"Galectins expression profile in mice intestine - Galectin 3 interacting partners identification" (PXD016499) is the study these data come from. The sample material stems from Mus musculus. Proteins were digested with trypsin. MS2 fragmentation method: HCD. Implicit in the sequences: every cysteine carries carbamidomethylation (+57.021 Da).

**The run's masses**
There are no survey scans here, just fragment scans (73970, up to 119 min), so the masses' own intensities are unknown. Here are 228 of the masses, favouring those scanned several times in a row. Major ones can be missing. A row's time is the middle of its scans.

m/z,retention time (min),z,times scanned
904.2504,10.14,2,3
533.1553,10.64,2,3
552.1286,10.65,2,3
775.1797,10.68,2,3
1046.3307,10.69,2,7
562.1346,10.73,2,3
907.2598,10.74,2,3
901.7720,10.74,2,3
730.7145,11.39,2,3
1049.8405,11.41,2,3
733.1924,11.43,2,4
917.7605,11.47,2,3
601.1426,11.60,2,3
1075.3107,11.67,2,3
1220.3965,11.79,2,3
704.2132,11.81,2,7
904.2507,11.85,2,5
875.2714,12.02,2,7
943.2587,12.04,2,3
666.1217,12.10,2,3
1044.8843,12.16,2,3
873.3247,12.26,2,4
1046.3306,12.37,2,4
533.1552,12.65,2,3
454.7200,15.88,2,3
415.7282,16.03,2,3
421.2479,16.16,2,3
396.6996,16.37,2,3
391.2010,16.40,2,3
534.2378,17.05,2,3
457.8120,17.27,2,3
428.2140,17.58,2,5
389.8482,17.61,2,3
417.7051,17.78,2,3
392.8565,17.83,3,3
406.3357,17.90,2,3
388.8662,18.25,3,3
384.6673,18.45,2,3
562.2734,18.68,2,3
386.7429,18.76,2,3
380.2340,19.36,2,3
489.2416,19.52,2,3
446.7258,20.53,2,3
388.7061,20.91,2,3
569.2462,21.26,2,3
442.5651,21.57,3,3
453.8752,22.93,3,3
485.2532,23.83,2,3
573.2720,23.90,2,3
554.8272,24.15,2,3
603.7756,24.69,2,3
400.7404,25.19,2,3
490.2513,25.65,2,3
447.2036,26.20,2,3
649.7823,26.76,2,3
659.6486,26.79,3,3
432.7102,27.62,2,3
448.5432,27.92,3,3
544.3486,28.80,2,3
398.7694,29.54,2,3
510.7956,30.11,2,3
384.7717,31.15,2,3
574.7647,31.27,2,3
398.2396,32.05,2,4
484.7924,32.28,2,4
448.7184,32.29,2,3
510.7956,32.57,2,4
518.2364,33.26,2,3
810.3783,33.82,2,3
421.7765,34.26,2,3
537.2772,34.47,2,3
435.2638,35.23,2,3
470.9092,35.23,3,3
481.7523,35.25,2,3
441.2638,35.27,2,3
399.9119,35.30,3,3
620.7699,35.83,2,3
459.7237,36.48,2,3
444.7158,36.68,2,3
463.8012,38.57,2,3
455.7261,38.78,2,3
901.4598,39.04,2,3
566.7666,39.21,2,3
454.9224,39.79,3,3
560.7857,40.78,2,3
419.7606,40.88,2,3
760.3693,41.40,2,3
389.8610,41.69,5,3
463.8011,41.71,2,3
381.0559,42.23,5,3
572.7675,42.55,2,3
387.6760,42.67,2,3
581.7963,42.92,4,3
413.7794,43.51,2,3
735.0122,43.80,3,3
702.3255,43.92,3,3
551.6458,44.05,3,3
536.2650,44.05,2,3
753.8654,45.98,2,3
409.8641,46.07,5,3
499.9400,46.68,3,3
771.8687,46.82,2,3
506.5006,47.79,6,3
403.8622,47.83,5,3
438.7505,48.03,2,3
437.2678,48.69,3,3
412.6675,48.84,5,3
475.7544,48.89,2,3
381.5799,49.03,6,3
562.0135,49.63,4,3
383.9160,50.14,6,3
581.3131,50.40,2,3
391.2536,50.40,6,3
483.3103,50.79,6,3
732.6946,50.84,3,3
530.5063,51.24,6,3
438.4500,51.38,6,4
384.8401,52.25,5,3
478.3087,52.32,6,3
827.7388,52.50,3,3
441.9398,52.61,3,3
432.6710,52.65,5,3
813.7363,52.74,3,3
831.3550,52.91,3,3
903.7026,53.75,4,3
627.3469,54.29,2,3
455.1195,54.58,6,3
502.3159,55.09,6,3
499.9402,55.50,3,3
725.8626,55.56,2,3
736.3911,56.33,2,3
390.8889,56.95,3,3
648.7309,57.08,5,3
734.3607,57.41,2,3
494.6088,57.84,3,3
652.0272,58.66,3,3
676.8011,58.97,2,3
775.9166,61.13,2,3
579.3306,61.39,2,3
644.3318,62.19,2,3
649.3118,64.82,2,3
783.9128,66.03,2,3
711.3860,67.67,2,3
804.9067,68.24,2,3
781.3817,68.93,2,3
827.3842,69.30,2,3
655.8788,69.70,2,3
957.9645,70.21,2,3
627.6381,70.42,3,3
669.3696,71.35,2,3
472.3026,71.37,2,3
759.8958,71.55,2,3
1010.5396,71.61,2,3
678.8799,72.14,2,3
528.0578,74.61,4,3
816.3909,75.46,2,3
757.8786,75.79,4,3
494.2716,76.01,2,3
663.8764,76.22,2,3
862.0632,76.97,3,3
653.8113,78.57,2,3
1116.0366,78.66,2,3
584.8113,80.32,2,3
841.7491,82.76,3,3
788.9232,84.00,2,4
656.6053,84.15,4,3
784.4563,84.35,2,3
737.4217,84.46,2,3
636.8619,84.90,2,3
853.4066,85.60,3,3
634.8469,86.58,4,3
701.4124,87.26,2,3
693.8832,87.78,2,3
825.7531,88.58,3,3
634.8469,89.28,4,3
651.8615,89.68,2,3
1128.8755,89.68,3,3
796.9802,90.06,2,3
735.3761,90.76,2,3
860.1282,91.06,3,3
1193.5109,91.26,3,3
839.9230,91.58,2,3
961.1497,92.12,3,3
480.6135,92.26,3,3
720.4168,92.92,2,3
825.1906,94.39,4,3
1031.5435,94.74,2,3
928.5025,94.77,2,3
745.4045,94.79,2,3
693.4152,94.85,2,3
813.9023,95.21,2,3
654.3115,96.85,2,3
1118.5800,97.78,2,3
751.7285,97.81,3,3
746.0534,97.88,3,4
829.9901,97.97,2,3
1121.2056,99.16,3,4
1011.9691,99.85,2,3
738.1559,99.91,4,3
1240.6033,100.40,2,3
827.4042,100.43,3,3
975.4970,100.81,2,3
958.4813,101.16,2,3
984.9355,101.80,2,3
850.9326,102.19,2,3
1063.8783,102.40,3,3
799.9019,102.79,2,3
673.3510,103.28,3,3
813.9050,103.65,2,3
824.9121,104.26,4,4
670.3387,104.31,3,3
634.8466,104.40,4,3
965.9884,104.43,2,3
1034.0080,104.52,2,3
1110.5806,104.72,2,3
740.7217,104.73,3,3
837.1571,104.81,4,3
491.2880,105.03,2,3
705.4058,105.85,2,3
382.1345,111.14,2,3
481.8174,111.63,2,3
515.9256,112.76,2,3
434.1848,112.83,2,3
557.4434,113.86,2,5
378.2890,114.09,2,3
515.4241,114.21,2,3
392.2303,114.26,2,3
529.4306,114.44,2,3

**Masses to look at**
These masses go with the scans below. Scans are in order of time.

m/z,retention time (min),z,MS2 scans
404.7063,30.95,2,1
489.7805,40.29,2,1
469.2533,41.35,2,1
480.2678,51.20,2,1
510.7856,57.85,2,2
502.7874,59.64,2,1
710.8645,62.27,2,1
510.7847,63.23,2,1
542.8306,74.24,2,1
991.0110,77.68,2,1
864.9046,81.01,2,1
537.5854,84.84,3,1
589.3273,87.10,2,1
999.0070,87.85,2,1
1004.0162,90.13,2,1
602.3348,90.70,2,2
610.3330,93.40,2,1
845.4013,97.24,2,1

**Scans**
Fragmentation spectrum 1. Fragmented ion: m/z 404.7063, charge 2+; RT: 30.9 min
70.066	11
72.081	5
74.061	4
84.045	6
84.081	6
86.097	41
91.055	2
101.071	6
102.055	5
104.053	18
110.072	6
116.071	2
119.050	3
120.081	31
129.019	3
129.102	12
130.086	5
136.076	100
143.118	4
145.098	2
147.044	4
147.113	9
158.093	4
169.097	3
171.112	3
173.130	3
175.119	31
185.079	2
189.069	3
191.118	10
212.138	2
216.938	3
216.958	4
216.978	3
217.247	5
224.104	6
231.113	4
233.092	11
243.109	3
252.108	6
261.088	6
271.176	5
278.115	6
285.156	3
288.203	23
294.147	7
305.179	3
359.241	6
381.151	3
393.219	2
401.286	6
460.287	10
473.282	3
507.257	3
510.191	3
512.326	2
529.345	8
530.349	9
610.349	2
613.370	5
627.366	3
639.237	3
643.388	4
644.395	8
First choice: MGINVM[+15.9949]K (99%)
Labelled peaks: 72.081 (immonium V), 84.081 (immonium K-17), 86.097 (immonium L/I), 104.053 (immonium M), 129.102 (y1-18), 130.086 (y1-17), 147.113 (y1), 189.069 (b2), 294.147 (y2), 393.219 (y3), 507.257 (y4), 613.370 (y6-64)
Further peaks fit a co-eluting peptide: NHEEEITALR, 3+, precursor 404.54. Ions: 175.119 (y1), 252.108 (b2), 288.203 (y2), 359.241 (y3), 381.151 (b3), 460.287 (y4), 510.191 (b4), 639.237 (b5)

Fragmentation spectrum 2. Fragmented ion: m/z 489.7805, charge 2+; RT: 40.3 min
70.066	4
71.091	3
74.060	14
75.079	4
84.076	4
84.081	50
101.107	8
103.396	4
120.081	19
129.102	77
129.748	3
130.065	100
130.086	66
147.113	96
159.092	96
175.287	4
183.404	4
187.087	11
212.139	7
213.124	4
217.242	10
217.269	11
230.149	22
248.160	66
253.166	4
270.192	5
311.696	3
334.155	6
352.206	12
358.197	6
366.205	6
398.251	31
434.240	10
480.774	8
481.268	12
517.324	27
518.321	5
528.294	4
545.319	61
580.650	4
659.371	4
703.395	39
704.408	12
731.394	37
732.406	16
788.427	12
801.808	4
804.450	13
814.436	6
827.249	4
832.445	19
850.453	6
First choice: RLQFWTK (98%)
Labelled peaks: 74.060 (immonium T), 84.081 (immonium K-17), 101.107 (immonium K), 120.081 (immonium F), 129.102 (y1-18), 130.086 (y1-17), 147.113 (y1), 159.092 (immonium W), 230.149 (y2-18), 248.160 (y2), 253.166 (b2-17), 270.192 (b2), 334.155 (int. FW), 366.205 (b5(2+)), 398.251 (b3), 434.240 (y3), 480.774 (prec-18(2+)), 481.268 (prec-17(2+)), 517.324 (a4), 528.294 (b4-17), 545.319 (b4), 731.394 (b5), 804.450 (a6), 814.436 (b6-18), 832.445 (b6)

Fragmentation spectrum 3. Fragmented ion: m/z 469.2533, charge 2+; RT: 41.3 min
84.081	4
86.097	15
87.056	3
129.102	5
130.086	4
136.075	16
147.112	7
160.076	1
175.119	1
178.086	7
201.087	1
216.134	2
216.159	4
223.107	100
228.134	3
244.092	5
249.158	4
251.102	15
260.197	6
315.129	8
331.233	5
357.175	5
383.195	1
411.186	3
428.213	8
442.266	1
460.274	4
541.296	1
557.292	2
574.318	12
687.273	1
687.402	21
First choice: SYINEALK (99%)
Labelled peaks: 84.081 (immonium K-17), 86.097 (immonium L/I), 87.056 (immonium N), 129.102 (y1-18), 130.086 (y1-17), 136.075 (immonium Y), 147.112 (y1), 201.087 (int. EA), 223.107 (a2), 228.134 (int. IN), 244.092 (int. NE), 251.102 (b2), 260.197 (y2), 315.129 (int. NEA), 331.233 (y3), 357.175 (int. INE), 428.213 (int. INEA), 442.266 (y4-18), 460.274 (y4), 557.292 (y5-17), 574.318 (y5), 687.402 (y6)

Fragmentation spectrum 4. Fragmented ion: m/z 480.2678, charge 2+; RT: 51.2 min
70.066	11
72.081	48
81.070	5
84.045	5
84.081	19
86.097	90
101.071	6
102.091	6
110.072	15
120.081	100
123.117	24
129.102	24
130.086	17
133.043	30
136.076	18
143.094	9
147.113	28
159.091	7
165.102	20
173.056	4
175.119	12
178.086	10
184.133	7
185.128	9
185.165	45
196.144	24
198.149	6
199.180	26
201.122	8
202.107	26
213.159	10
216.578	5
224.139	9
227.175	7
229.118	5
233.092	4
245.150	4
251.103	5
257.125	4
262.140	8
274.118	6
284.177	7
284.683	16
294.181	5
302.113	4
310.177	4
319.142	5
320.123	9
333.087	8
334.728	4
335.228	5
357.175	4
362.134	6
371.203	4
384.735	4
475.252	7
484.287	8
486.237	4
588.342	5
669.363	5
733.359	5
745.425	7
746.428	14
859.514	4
First choice: LIIYM[+15.9949]YK (90%)
Labelled peaks: 84.081 (immonium K-17), 86.097 (immonium L/I), 129.102 (y1-18), 130.086 (y1-17), 136.076 (immonium Y), 147.113 (y1), 199.180 (a2), 227.175 (b2), 310.177 (y2), 669.363 (y5-64), 733.359 (y5)

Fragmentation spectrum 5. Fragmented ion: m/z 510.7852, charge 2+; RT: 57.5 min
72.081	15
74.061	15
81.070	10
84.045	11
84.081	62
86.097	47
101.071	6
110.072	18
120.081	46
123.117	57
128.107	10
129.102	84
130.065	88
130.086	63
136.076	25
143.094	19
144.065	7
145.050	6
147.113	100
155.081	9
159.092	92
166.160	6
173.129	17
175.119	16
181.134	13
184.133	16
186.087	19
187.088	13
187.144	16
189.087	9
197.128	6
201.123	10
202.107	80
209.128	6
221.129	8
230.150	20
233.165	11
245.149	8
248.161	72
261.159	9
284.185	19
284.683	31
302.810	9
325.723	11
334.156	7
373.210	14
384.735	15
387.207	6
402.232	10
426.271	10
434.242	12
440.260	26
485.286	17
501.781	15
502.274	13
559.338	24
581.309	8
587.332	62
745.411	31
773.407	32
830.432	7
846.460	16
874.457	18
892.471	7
Against scan 2, this peptide measures about 42.01 Da heavier. Recurring here: that scan's y1, y2 and y3. Moved by the same mass, divided by the ion's charge: that scan's b3 to 440.260, b4 to 587.332, b5 to 773.407, b5(2+) to 387.207, b6 to 874.457.
First choice: [+42.0106]-RLQFWTK (70%)
Labelled peaks: 74.061 (immonium T), 84.045 (immonium Q-17), 84.081 (immonium K-17), 86.097 (immonium L/I), 101.071 (immonium Q), 120.081 (immonium F), 129.102 (y1-18), 130.086 (y1-17), 147.113 (y1), 159.092 (immonium W), 230.150 (y2-18), 248.161 (y2), 334.156 (int. FW), 387.207 (b5(2+)), 434.242 (y3), 440.260 (b3), 501.781 (prec-18(2+)), 502.274 (prec-17(2+)), 559.338 (a4), 581.309 (y4), 587.332 (b4), 745.411 (a5), 773.407 (b5), 846.460 (a6), 874.457 (b6)

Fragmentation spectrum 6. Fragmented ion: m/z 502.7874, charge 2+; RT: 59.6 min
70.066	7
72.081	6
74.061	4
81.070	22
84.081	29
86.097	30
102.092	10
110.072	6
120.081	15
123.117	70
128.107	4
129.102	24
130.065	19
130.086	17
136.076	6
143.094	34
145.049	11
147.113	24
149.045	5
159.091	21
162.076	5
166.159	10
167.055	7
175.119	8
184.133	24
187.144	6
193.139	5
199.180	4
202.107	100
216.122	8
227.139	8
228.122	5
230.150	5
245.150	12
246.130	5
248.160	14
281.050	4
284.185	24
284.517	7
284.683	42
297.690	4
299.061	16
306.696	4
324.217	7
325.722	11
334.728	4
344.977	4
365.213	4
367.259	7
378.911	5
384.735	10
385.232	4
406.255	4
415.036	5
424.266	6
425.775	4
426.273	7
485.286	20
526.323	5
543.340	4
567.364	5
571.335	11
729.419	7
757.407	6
Compared with scan 2, this peptide measures about 26.01 Da heavier. Recurring here: scan 2's y1 and y2. Moved by the same mass: that scan's b3 to 424.266, b4 to 571.335, b5 to 757.407.
First choice: [+26.0157]-RLQFWTK (50%)
Labelled peaks: 74.061 (immonium T), 84.081 (immonium K-17), 86.097 (immonium L/I), 120.081 (immonium F), 129.102 (y1-18), 130.086 (y1-17), 147.113 (y1), 159.091 (immonium W), 230.150 (y2-18), 248.160 (y2), 406.255 (b3-18), 424.266 (b3), 543.340 (a4), 571.335 (b4), 729.419 (a5), 757.407 (b5)

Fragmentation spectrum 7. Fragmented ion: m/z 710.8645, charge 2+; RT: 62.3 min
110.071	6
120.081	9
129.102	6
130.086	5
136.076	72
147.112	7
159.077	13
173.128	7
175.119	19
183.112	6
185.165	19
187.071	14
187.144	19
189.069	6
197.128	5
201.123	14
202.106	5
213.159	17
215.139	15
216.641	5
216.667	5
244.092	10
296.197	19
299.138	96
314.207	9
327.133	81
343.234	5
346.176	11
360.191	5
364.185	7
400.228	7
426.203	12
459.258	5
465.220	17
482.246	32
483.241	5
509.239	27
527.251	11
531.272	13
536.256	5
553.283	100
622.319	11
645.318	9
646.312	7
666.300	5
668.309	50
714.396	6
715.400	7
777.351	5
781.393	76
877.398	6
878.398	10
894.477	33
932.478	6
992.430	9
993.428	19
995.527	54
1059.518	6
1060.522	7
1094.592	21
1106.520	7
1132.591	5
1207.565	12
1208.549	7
First choice: YYVTIIDAP[+15.9949]GHR (55%); or YYVTIIDAPGH[+15.9949]R (20%)
The peaks do not settle the modification site.
Labelled peaks (first sequence): 110.071 (immonium H), 136.076 (immonium Y), 159.077 (int. DA-28), 173.128 (int. VT-28), 175.119 (y1), 183.112 (int. VT-18), 187.071 (int. DA), 187.144 (int. TI-28), 197.128 (int. TI-18), 201.123 (int. VT), 215.139 (int. TI), 296.197 (int. VTI-18), 299.138 (a2), 314.207 (int. VTI), 327.133 (b2), 346.176 (int. YVT-18), 364.185 (int. YVT), 426.203 (b3), 465.220 (y4-17), 482.246 (y4), 509.239 (b4-18), 527.251 (b4), 536.256 (y5-17), 553.283 (y5), 622.319 (b5-18), 668.309 (y6), 781.393 (y7), 894.477 (y8), 995.527 (y9), 1094.592 (y10)

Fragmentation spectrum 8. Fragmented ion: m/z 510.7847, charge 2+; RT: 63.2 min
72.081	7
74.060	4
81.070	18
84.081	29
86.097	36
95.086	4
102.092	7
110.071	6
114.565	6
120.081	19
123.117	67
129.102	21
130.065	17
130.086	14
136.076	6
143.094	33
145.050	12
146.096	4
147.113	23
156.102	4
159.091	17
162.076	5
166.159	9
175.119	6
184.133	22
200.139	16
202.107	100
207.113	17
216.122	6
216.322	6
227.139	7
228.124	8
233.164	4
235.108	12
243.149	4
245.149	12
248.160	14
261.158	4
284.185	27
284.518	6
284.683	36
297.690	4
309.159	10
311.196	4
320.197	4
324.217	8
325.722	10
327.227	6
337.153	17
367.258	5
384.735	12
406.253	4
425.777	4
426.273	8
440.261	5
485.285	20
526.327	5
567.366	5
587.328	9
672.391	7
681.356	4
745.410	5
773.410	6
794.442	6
First choice: [+42.0106]-RLQFWTK (40%)
Labelled peaks: 74.060 (immonium T), 84.081 (immonium K-17), 86.097 (immonium L/I), 120.081 (immonium F), 129.102 (y1-18), 130.086 (y1-17), 147.113 (y1), 159.091 (immonium W), 248.160 (y2), 440.261 (b3), 587.328 (b4), 745.410 (a5), 773.410 (b5)

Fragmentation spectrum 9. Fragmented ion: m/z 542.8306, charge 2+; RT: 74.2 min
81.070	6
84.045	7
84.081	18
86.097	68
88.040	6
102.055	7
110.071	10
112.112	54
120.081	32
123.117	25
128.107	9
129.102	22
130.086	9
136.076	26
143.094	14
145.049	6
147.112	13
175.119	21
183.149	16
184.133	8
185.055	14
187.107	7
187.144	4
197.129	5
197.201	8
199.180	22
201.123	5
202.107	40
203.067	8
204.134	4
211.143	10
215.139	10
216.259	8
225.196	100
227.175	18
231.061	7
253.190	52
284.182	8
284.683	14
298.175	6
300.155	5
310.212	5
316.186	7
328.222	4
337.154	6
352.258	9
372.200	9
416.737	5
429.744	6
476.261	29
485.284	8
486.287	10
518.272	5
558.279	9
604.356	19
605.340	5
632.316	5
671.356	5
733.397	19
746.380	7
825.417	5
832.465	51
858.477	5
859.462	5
First choice: [+26.0157]-IIVEKPFGR (25%)
Labelled peaks: 84.045 (immonium E-18), 84.081 (immonium K-17), 86.097 (immonium L/I), 102.055 (immonium E), 112.112 (a1), 120.081 (immonium F), 175.119 (y1), 225.196 (a2), 253.190 (b2), 352.258 (b3), 416.737 (y7(2+)), 476.261 (y4), 604.356 (y5), 733.397 (y6), 832.465 (y7)

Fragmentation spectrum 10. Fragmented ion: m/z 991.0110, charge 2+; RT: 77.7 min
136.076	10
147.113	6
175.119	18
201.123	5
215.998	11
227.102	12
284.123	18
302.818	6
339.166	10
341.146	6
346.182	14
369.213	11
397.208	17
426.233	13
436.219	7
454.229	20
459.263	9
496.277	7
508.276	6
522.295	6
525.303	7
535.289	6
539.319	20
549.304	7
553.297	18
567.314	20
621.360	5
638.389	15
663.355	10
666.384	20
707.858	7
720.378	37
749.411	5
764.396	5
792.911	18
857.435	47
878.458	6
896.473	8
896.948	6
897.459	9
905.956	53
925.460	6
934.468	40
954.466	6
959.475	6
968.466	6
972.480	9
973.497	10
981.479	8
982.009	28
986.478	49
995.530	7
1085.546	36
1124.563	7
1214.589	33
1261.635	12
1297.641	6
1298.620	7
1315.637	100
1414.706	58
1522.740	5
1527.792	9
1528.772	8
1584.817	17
First choice: IGPEGLVTEVEHGGFLGNR (99%)
Labelled peaks: 175.119 (y1), 201.123 (int. VT), 227.102 (int. PE), 284.123 (int. GPE), 341.146 (int. GPEG), 346.182 (y3), 369.213 (a4), 397.208 (b4), 426.233 (a5), 436.219 (b5-18), 454.229 (b5), 459.263 (y4), 496.277 (int. PEGLV), 539.319 (a6), 549.304 (b6-18), 567.314 (b6), 638.389 (a7), 663.355 (y6), 666.384 (b7), 707.858 (y13(2+)), 720.378 (y7), 749.411 (b8-18), 764.396 (y14(2+)), 792.911 (y15(2+)), 857.435 (y8), 878.458 (b9-18), 896.473 (b9), 896.948 (y17-18(2+)), 905.956 (y17(2+)), 925.460 (y18-18(2+)), 934.468 (y18(2+)), 968.466 (y9-18), 982.009 (prec-18(2+)), 986.478 (y9), 995.530 (b10), 1085.546 (y10), 1214.589 (y11), 1261.635 (b12), 1297.641 (y12-18), 1298.620 (y12-17), 1315.637 (y12), 1414.706 (y13), 1522.740 (b15), 1527.792 (y14), 1584.817 (y15)

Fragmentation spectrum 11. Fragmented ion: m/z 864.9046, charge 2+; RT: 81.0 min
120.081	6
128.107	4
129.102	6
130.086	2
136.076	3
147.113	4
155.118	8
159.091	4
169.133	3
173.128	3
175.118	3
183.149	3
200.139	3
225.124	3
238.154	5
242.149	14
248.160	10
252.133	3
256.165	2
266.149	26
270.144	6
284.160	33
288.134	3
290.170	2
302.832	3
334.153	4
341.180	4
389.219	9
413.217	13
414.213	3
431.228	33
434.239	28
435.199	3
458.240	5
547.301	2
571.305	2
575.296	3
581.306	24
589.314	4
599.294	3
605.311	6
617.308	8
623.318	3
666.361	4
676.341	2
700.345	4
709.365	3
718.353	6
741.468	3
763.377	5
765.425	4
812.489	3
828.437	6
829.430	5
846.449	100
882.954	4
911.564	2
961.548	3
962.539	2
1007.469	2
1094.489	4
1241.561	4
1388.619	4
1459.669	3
First choice: [+42.0106]-NIAFFSTNCVEGTAR (40%)
Labelled peaks: 120.081 (immonium F), 175.118 (y1), 242.149 (a2), 252.133 (b2-18), 270.144 (b2), 341.180 (b3), 617.308 (b5-18), 1007.469 (y9), 1094.489 (y10), 1241.561 (y11), 1388.619 (y12), 1459.669 (y13)

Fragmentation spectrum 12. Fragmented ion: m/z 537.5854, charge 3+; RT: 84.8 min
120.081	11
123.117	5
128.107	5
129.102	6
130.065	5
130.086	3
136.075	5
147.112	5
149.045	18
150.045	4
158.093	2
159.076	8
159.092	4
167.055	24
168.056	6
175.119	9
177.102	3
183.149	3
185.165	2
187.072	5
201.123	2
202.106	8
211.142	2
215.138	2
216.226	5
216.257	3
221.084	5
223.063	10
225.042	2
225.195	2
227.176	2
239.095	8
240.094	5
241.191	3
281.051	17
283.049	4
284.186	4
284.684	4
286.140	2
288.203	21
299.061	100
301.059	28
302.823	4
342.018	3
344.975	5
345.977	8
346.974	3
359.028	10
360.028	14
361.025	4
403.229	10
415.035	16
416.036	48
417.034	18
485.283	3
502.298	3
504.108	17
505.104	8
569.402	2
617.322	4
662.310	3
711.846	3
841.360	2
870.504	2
First choice: no confident match

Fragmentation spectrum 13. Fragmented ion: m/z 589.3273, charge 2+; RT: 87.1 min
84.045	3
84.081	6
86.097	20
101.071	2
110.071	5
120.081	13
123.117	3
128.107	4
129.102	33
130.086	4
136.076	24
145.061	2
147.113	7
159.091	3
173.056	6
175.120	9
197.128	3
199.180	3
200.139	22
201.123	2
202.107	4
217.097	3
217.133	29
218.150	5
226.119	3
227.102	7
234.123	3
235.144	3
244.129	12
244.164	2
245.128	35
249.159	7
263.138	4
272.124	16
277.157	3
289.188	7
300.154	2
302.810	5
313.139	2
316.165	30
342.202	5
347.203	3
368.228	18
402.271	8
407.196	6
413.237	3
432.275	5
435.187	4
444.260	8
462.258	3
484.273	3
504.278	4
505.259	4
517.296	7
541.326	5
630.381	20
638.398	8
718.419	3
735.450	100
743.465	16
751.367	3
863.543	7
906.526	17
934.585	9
First choice: DGVYILDLAAK (99%)
Labelled peaks: 84.081 (immonium K-17), 86.097 (immonium L/I), 129.102 (y1-18), 130.086 (y1-17), 136.076 (immonium Y), 145.061 (a2), 147.113 (y1), 173.056 (b2), 200.139 (y2-18), 201.123 (y2-17), 218.150 (y2), 244.129 (a3), 272.124 (b3), 289.188 (y3), 300.154 (int. DLA), 342.202 (int. ILD), 402.271 (y4), 413.237 (int. LDLA), 435.187 (b4), 517.296 (y5), 630.381 (y6), 743.465 (y7), 906.526 (y8)

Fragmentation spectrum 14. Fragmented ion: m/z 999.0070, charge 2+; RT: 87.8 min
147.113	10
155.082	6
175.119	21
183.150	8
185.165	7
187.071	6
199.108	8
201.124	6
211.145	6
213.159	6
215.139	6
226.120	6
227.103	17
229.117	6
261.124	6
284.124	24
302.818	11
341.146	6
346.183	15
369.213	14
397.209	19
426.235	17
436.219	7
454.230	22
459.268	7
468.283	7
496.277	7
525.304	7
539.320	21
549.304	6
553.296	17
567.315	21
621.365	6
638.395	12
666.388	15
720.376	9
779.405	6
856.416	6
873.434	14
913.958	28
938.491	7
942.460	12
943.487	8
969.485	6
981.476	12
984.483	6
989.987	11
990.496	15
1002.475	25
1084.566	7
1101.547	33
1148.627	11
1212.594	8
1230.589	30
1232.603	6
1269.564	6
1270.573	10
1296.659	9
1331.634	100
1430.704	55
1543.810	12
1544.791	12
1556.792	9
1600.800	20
Relative to scan 10, the neutral mass is about 15.99 Da heavier. Recurring here: scan 10's b4, b5, b6, b7, y1, y3, y4 and y7. Shifted by that mass: that scan's y8 to 873.434, y9 to 1002.475, y10 to 1101.547, y11 to 1230.589, y12 to 1331.634.
First choice: IGPEGLVTEVEH[+15.9949]GGFLGNR (90%)
Labelled peaks: 155.082 (int. GP), 175.119 (y1), 185.165 (int. LV-28), 187.071 (int. EG), 199.108 (int. PE-28), 201.124 (int. VT), 213.159 (int. LV), 227.103 (int. PE), 229.117 (int. EV), 284.124 (int. GPE), 341.146 (int. GPEG), 346.183 (y3), 369.213 (a4), 397.209 (b4), 426.235 (a5), 436.219 (b5-18), 454.230 (b5), 459.268 (y4), 496.277 (int. PEGLV), 539.320 (a6), 549.304 (b6-18), 567.315 (b6), 666.388 (b7), 720.376 (y7), 856.416 (y8-17), 873.434 (y8), 913.958 (y17(2+)), 942.460 (y18(2+)), 990.496 (prec-17(2+)), 1002.475 (y9), 1101.547 (y10), 1230.589 (y11), 1331.634 (y12), 1430.704 (y13), 1600.800 (y15)

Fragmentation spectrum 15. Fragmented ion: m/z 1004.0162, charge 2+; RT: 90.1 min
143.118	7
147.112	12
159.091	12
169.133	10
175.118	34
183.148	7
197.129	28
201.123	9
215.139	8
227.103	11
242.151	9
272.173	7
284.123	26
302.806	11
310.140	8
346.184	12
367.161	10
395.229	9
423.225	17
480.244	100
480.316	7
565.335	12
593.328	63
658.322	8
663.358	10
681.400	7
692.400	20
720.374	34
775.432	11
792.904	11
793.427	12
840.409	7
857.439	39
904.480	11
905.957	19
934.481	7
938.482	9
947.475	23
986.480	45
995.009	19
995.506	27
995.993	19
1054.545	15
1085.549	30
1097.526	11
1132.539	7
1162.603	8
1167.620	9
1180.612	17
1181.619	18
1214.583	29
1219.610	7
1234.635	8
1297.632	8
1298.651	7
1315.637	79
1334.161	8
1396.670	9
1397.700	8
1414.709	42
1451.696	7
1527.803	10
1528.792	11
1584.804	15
Relative to scan 10, the neutral mass is about 26.01 Da heavier. Recurring here: scan 10's y11, y12, y13, y14, y15, y15(2+), y17(2+) and y18(2+). Shifted by that mass: that scan's b4 to 423.225, b5 to 480.244, b6 to 593.328, b7 to 692.400.
First choice: [+26.0157]-IGPEGLVTEVEHGGFLGNR (85%)
Labelled peaks: 169.133 (a2), 175.118 (y1), 197.129 (b2), 201.123 (int. VT), 227.103 (int. PE), 284.123 (int. GPE), 346.184 (y3), 395.229 (a4), 423.225 (b4), 480.244 (b5), 565.335 (a6), 593.328 (b6), 658.322 (y12(2+)), 663.358 (y6), 692.400 (b7), 720.374 (y7), 775.432 (b8-18), 792.904 (y15(2+)), 840.409 (y8-17), 857.439 (y8), 904.480 (b9-18), 905.957 (y17(2+)), 934.481 (y18(2+)), 986.480 (y9), 995.009 (prec-18(2+)), 995.506 (prec-17(2+)), 1085.549 (y10), 1214.583 (y11), 1297.632 (y12-18), 1315.637 (y12), 1397.700 (y13-17), 1414.709 (y13), 1527.803 (y14), 1584.804 (y15)

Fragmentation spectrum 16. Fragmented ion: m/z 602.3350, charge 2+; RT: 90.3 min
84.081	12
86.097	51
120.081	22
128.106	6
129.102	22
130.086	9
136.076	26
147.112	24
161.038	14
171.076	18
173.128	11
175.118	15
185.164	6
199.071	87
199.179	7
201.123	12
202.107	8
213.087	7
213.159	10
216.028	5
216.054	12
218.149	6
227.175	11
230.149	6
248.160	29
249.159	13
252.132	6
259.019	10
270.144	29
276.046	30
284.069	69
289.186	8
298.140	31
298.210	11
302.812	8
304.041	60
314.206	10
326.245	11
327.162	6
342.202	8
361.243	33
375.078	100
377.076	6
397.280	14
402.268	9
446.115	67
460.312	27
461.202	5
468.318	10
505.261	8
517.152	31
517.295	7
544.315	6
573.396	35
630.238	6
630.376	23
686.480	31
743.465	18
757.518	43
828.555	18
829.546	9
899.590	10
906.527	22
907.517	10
Relative to scan 13, the neutral mass is about 26.02 Da heavier. The peaks in common include scan 13's y1, y2, y3, y4, y5, y6, y7 and y8. Shifted by that mass: that scan's b2 to 199.071, b3 to 298.140, b4 to 461.202.
First choice: [+26.0157]-DGVYILDLAAK (80%)
Labelled peaks: 84.081 (immonium K-17), 86.097 (immonium L/I), 129.102 (y1-18), 130.086 (y1-17), 136.076 (immonium Y), 147.112 (y1), 171.076 (a2), 199.071 (b2), 201.123 (y2-17), 218.149 (y2), 270.144 (a3), 289.186 (y3), 298.140 (b3), 342.202 (int. ILD), 402.268 (y4), 461.202 (b4), 505.261 (int. YILD), 517.295 (y5), 630.376 (y6), 743.465 (y7), 906.527 (y8)

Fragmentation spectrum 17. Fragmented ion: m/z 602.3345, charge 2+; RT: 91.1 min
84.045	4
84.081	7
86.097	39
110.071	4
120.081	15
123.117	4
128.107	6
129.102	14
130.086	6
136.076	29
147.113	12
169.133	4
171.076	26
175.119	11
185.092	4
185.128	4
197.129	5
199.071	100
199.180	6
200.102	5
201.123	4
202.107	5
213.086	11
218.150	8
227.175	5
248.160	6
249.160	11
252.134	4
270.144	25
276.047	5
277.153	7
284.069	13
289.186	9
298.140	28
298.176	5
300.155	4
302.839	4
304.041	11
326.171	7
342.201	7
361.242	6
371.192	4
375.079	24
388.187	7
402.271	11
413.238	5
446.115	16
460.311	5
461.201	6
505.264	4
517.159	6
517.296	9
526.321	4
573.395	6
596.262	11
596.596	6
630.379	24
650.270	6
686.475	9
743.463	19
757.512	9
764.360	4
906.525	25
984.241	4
Relative to scan 13, this peptide measures about 26.01 Da heavier. Shared peaks include scan 13's y1, y2, y3, y4, y5, y6, y7 and y8. Shifted by that mass: that scan's b2 to 199.071, b3 to 298.140, b4 to 461.201.
First choice: [+26.0157]-DGVYILDLAAK (85%)
Labelled peaks: 84.081 (immonium K-17), 86.097 (immonium L/I), 129.102 (y1-18), 130.086 (y1-17), 136.076 (immonium Y), 147.113 (y1), 171.076 (a2), 185.128 (int. LA), 199.071 (b2), 199.180 (int. IL-28), 201.123 (y2-17), 218.150 (y2), 227.175 (int. IL), 249.160 (int. YI-28), 270.144 (a3), 277.153 (int. YI), 289.186 (y3), 298.140 (b3), 300.155 (int. DLA), 342.201 (int. ILD), 371.192 (int. DLAA), 402.271 (y4), 413.238 (int. LDLA), 461.201 (b4), 505.264 (int. YILD), 517.296 (y5), 630.379 (y6), 743.463 (y7), 906.525 (y8)

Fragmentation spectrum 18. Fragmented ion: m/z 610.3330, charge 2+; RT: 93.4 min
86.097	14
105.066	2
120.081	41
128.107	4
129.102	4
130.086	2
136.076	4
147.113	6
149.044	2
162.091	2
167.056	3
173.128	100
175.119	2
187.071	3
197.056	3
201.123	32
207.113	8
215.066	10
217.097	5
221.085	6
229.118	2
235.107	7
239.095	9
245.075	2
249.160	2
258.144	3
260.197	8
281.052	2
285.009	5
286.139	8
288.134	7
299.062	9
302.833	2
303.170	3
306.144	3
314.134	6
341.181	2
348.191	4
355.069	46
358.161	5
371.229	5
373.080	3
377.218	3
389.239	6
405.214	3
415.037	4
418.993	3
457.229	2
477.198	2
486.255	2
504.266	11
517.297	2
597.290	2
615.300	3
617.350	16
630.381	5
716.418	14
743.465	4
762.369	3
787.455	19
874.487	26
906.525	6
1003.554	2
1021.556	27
Against scan 13, the neutral mass is about 42.01 Da heavier. The peaks in common include scan 13's y1, y5, y6, y7 and y8. Moved by the same mass: scan 13's b2 to 215.066, b3 to 314.134, b4 to 477.198.
First choice: [+42.0106]-DGVYILDLAAK (75%)
Labelled peaks: 86.097 (immonium L/I), 129.102 (y1-18), 130.086 (y1-17), 136.076 (immonium Y), 147.113 (y1), 187.071 (a2), 197.056 (b2-18), 201.123 (y2-17), 215.066 (b2), 286.139 (a3), 314.134 (b3), 477.198 (b4), 517.297 (y5), 630.381 (y6), 743.465 (y7), 906.525 (y8)

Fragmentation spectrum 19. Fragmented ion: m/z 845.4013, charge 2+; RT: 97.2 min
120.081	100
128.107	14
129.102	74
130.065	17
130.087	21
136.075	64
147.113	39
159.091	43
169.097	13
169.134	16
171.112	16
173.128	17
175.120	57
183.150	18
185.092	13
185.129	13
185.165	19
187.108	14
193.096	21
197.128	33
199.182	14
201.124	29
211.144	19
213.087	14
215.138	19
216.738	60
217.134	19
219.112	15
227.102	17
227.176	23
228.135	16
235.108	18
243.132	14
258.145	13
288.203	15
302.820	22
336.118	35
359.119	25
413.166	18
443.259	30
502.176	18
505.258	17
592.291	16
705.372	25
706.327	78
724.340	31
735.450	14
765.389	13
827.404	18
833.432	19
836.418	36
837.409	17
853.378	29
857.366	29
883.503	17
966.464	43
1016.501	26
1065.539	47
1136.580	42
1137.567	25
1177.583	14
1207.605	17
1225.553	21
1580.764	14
First choice: GYDFAAVLEW[+15.9949]FAER (70%)
Labelled peaks: 120.081 (immonium F), 136.075 (immonium Y), 159.091 (immonium W), 175.120 (y1), 193.096 (a2), 336.118 (b3), 706.327 (b7-18), 724.340 (b7), 837.409 (b8), 853.378 (y6), 966.464 (b9), 1065.539 (y8), 1136.580 (y9), 1207.605 (y10)

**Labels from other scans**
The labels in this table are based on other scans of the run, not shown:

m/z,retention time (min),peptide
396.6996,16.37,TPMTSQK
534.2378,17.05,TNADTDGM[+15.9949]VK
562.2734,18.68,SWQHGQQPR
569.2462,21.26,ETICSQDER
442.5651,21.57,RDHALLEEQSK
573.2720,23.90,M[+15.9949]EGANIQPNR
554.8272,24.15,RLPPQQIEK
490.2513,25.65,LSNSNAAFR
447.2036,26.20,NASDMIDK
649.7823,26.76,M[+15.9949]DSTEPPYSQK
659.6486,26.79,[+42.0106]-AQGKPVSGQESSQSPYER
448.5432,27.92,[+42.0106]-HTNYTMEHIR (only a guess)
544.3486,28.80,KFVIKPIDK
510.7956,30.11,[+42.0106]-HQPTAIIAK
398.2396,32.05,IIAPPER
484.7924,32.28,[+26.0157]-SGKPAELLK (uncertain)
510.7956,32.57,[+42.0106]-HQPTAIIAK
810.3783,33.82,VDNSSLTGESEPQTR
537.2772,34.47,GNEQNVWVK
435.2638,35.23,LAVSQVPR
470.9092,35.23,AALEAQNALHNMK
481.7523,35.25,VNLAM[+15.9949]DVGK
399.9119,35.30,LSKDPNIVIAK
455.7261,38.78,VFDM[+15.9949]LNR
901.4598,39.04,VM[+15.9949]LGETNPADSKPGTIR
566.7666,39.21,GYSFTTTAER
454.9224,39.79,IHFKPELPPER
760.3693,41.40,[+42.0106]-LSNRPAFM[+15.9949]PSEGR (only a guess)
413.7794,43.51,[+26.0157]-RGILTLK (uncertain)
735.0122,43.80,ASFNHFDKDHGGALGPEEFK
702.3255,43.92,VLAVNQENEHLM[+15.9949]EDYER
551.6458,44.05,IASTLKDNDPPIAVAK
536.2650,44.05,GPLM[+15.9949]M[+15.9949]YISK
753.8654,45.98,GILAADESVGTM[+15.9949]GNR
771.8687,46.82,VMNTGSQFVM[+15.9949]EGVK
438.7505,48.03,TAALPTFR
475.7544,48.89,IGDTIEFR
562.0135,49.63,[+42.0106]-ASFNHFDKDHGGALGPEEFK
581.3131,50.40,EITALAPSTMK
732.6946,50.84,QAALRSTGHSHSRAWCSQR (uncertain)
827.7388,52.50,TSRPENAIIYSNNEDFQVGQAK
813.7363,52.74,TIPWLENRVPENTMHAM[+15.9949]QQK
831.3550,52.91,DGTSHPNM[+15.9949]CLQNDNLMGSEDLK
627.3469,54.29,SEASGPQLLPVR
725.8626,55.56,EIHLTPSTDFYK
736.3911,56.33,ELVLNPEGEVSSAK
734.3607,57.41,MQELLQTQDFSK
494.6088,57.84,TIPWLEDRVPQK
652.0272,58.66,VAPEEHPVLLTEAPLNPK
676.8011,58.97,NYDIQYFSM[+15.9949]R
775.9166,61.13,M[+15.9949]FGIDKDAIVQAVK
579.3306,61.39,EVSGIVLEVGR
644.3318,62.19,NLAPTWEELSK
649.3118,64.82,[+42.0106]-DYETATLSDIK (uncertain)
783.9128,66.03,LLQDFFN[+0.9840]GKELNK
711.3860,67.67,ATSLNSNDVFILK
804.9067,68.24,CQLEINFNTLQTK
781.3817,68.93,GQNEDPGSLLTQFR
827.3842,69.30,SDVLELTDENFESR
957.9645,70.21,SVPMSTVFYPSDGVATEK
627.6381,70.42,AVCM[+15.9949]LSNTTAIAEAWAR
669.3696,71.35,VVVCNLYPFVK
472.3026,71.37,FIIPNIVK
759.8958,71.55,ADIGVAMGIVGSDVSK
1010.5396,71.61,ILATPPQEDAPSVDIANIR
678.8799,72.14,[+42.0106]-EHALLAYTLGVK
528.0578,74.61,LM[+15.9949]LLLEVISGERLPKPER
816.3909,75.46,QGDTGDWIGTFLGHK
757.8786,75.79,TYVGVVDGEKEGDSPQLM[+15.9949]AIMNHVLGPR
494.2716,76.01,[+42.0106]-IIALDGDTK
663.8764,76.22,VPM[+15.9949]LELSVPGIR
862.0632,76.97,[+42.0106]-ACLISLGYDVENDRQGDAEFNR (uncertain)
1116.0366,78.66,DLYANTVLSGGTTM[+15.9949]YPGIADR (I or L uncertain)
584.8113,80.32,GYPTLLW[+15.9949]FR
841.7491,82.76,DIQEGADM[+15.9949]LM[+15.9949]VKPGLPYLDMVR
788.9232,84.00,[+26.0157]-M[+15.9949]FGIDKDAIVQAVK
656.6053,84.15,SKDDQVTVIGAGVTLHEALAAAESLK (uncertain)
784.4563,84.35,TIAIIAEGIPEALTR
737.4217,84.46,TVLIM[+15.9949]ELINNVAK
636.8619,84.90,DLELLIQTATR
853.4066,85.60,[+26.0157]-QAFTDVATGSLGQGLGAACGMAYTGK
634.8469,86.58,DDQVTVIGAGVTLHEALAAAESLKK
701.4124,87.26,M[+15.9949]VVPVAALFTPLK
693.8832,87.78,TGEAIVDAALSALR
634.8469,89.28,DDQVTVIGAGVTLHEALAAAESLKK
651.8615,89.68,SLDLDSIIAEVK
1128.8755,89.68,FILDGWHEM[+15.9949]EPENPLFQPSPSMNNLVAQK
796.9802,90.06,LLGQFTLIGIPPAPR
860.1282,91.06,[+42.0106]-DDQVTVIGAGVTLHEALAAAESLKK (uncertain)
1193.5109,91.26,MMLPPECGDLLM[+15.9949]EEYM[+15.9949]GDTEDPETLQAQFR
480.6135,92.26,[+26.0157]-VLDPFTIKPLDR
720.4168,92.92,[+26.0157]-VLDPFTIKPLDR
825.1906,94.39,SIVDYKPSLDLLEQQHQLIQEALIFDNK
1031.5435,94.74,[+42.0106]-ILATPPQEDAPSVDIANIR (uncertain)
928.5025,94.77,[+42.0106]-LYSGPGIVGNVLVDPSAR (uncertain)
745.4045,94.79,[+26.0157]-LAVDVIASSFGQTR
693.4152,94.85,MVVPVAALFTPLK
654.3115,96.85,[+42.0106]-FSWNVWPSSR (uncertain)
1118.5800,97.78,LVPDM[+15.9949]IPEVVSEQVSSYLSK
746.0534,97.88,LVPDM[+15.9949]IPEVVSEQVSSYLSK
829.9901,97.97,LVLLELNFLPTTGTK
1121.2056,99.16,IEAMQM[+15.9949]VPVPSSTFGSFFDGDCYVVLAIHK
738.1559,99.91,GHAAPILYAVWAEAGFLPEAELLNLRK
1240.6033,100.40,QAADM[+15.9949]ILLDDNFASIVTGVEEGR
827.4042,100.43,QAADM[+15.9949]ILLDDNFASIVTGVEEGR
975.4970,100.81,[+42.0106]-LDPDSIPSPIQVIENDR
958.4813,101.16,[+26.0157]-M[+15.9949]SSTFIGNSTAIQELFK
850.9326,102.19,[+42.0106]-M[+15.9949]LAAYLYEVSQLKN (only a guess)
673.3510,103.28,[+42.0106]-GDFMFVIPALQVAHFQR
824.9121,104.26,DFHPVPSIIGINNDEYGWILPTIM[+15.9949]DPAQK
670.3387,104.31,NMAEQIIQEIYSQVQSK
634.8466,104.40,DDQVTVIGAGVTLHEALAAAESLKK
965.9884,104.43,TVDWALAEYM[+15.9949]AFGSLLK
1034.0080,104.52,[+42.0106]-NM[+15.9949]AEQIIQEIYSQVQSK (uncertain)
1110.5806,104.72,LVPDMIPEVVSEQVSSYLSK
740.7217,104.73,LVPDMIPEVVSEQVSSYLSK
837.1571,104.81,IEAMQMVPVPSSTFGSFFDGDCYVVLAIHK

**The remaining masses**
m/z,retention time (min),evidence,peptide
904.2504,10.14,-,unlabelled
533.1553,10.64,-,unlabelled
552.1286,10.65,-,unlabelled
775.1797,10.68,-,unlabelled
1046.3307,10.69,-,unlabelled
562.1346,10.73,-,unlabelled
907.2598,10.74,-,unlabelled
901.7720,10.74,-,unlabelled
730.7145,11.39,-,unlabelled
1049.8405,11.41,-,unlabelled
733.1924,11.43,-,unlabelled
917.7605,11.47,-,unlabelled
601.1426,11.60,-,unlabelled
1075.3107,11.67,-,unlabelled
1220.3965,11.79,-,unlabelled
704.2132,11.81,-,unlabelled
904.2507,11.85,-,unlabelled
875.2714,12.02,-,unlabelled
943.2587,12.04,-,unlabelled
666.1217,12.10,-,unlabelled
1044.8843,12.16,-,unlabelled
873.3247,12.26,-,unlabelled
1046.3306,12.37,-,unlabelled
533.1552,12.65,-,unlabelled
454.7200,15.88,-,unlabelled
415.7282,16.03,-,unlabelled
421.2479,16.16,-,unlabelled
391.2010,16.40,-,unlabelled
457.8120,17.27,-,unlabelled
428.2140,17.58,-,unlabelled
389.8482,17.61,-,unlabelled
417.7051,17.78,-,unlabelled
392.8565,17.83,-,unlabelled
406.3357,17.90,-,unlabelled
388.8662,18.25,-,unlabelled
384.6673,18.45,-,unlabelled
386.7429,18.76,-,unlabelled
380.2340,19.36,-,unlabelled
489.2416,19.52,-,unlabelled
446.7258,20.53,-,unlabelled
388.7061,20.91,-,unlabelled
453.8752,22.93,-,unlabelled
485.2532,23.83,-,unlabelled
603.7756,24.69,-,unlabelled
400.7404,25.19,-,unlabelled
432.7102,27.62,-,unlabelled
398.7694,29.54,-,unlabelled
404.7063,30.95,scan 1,MGINVM[+15.9949]K
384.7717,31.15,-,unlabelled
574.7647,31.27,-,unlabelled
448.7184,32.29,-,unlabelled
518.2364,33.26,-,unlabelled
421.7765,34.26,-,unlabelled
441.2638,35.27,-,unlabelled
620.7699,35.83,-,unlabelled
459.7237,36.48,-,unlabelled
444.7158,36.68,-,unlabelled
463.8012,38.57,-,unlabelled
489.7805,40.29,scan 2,RLQFWTK
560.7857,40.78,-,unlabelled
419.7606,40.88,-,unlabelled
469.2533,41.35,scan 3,SYINEALK
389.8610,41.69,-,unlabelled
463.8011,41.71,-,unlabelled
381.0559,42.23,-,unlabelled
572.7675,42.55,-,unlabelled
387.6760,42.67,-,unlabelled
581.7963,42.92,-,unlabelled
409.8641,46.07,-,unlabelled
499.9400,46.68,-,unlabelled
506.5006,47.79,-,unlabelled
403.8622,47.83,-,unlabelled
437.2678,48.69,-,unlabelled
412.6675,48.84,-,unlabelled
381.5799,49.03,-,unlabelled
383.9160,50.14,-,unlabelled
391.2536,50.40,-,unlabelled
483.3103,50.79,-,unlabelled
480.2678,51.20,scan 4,LIIYM[+15.9949]YK
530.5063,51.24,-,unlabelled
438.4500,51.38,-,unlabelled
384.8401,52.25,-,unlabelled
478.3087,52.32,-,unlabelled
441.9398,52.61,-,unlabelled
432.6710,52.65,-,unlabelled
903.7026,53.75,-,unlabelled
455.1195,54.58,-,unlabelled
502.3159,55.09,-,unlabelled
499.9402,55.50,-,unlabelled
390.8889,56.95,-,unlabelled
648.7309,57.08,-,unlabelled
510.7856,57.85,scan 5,[+42.0106]-RLQFWTK (uncertain)
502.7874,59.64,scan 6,[+26.0157]-RLQFWTK (uncertain)
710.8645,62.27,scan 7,YYVTIIDAP[+15.9949]GHR (uncertain)
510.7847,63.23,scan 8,[+42.0106]-RLQFWTK (only a guess)
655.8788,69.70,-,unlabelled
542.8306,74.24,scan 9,[+26.0157]-IIVEKPFGR (only a guess)
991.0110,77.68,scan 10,IGPEGLVTEVEHGGFLGNR
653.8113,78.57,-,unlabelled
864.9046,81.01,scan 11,[+42.0106]-NIAFFSTNCVEGTAR (only a guess)
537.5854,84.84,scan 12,unlabelled
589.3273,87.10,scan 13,DGVYILDLAAK
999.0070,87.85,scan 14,IGPEGLVTEVEH[+15.9949]GGFLGNR
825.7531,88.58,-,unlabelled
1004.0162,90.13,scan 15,[+26.0157]-IGPEGLVTEVEHGGFLGNR
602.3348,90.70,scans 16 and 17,[+26.0157]-DGVYILDLAAK
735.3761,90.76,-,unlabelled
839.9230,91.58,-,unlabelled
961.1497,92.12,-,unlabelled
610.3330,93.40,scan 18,[+42.0106]-DGVYILDLAAK (uncertain)
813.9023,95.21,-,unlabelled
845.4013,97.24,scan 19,GYDFAAVLEW[+15.9949]FAER (uncertain)
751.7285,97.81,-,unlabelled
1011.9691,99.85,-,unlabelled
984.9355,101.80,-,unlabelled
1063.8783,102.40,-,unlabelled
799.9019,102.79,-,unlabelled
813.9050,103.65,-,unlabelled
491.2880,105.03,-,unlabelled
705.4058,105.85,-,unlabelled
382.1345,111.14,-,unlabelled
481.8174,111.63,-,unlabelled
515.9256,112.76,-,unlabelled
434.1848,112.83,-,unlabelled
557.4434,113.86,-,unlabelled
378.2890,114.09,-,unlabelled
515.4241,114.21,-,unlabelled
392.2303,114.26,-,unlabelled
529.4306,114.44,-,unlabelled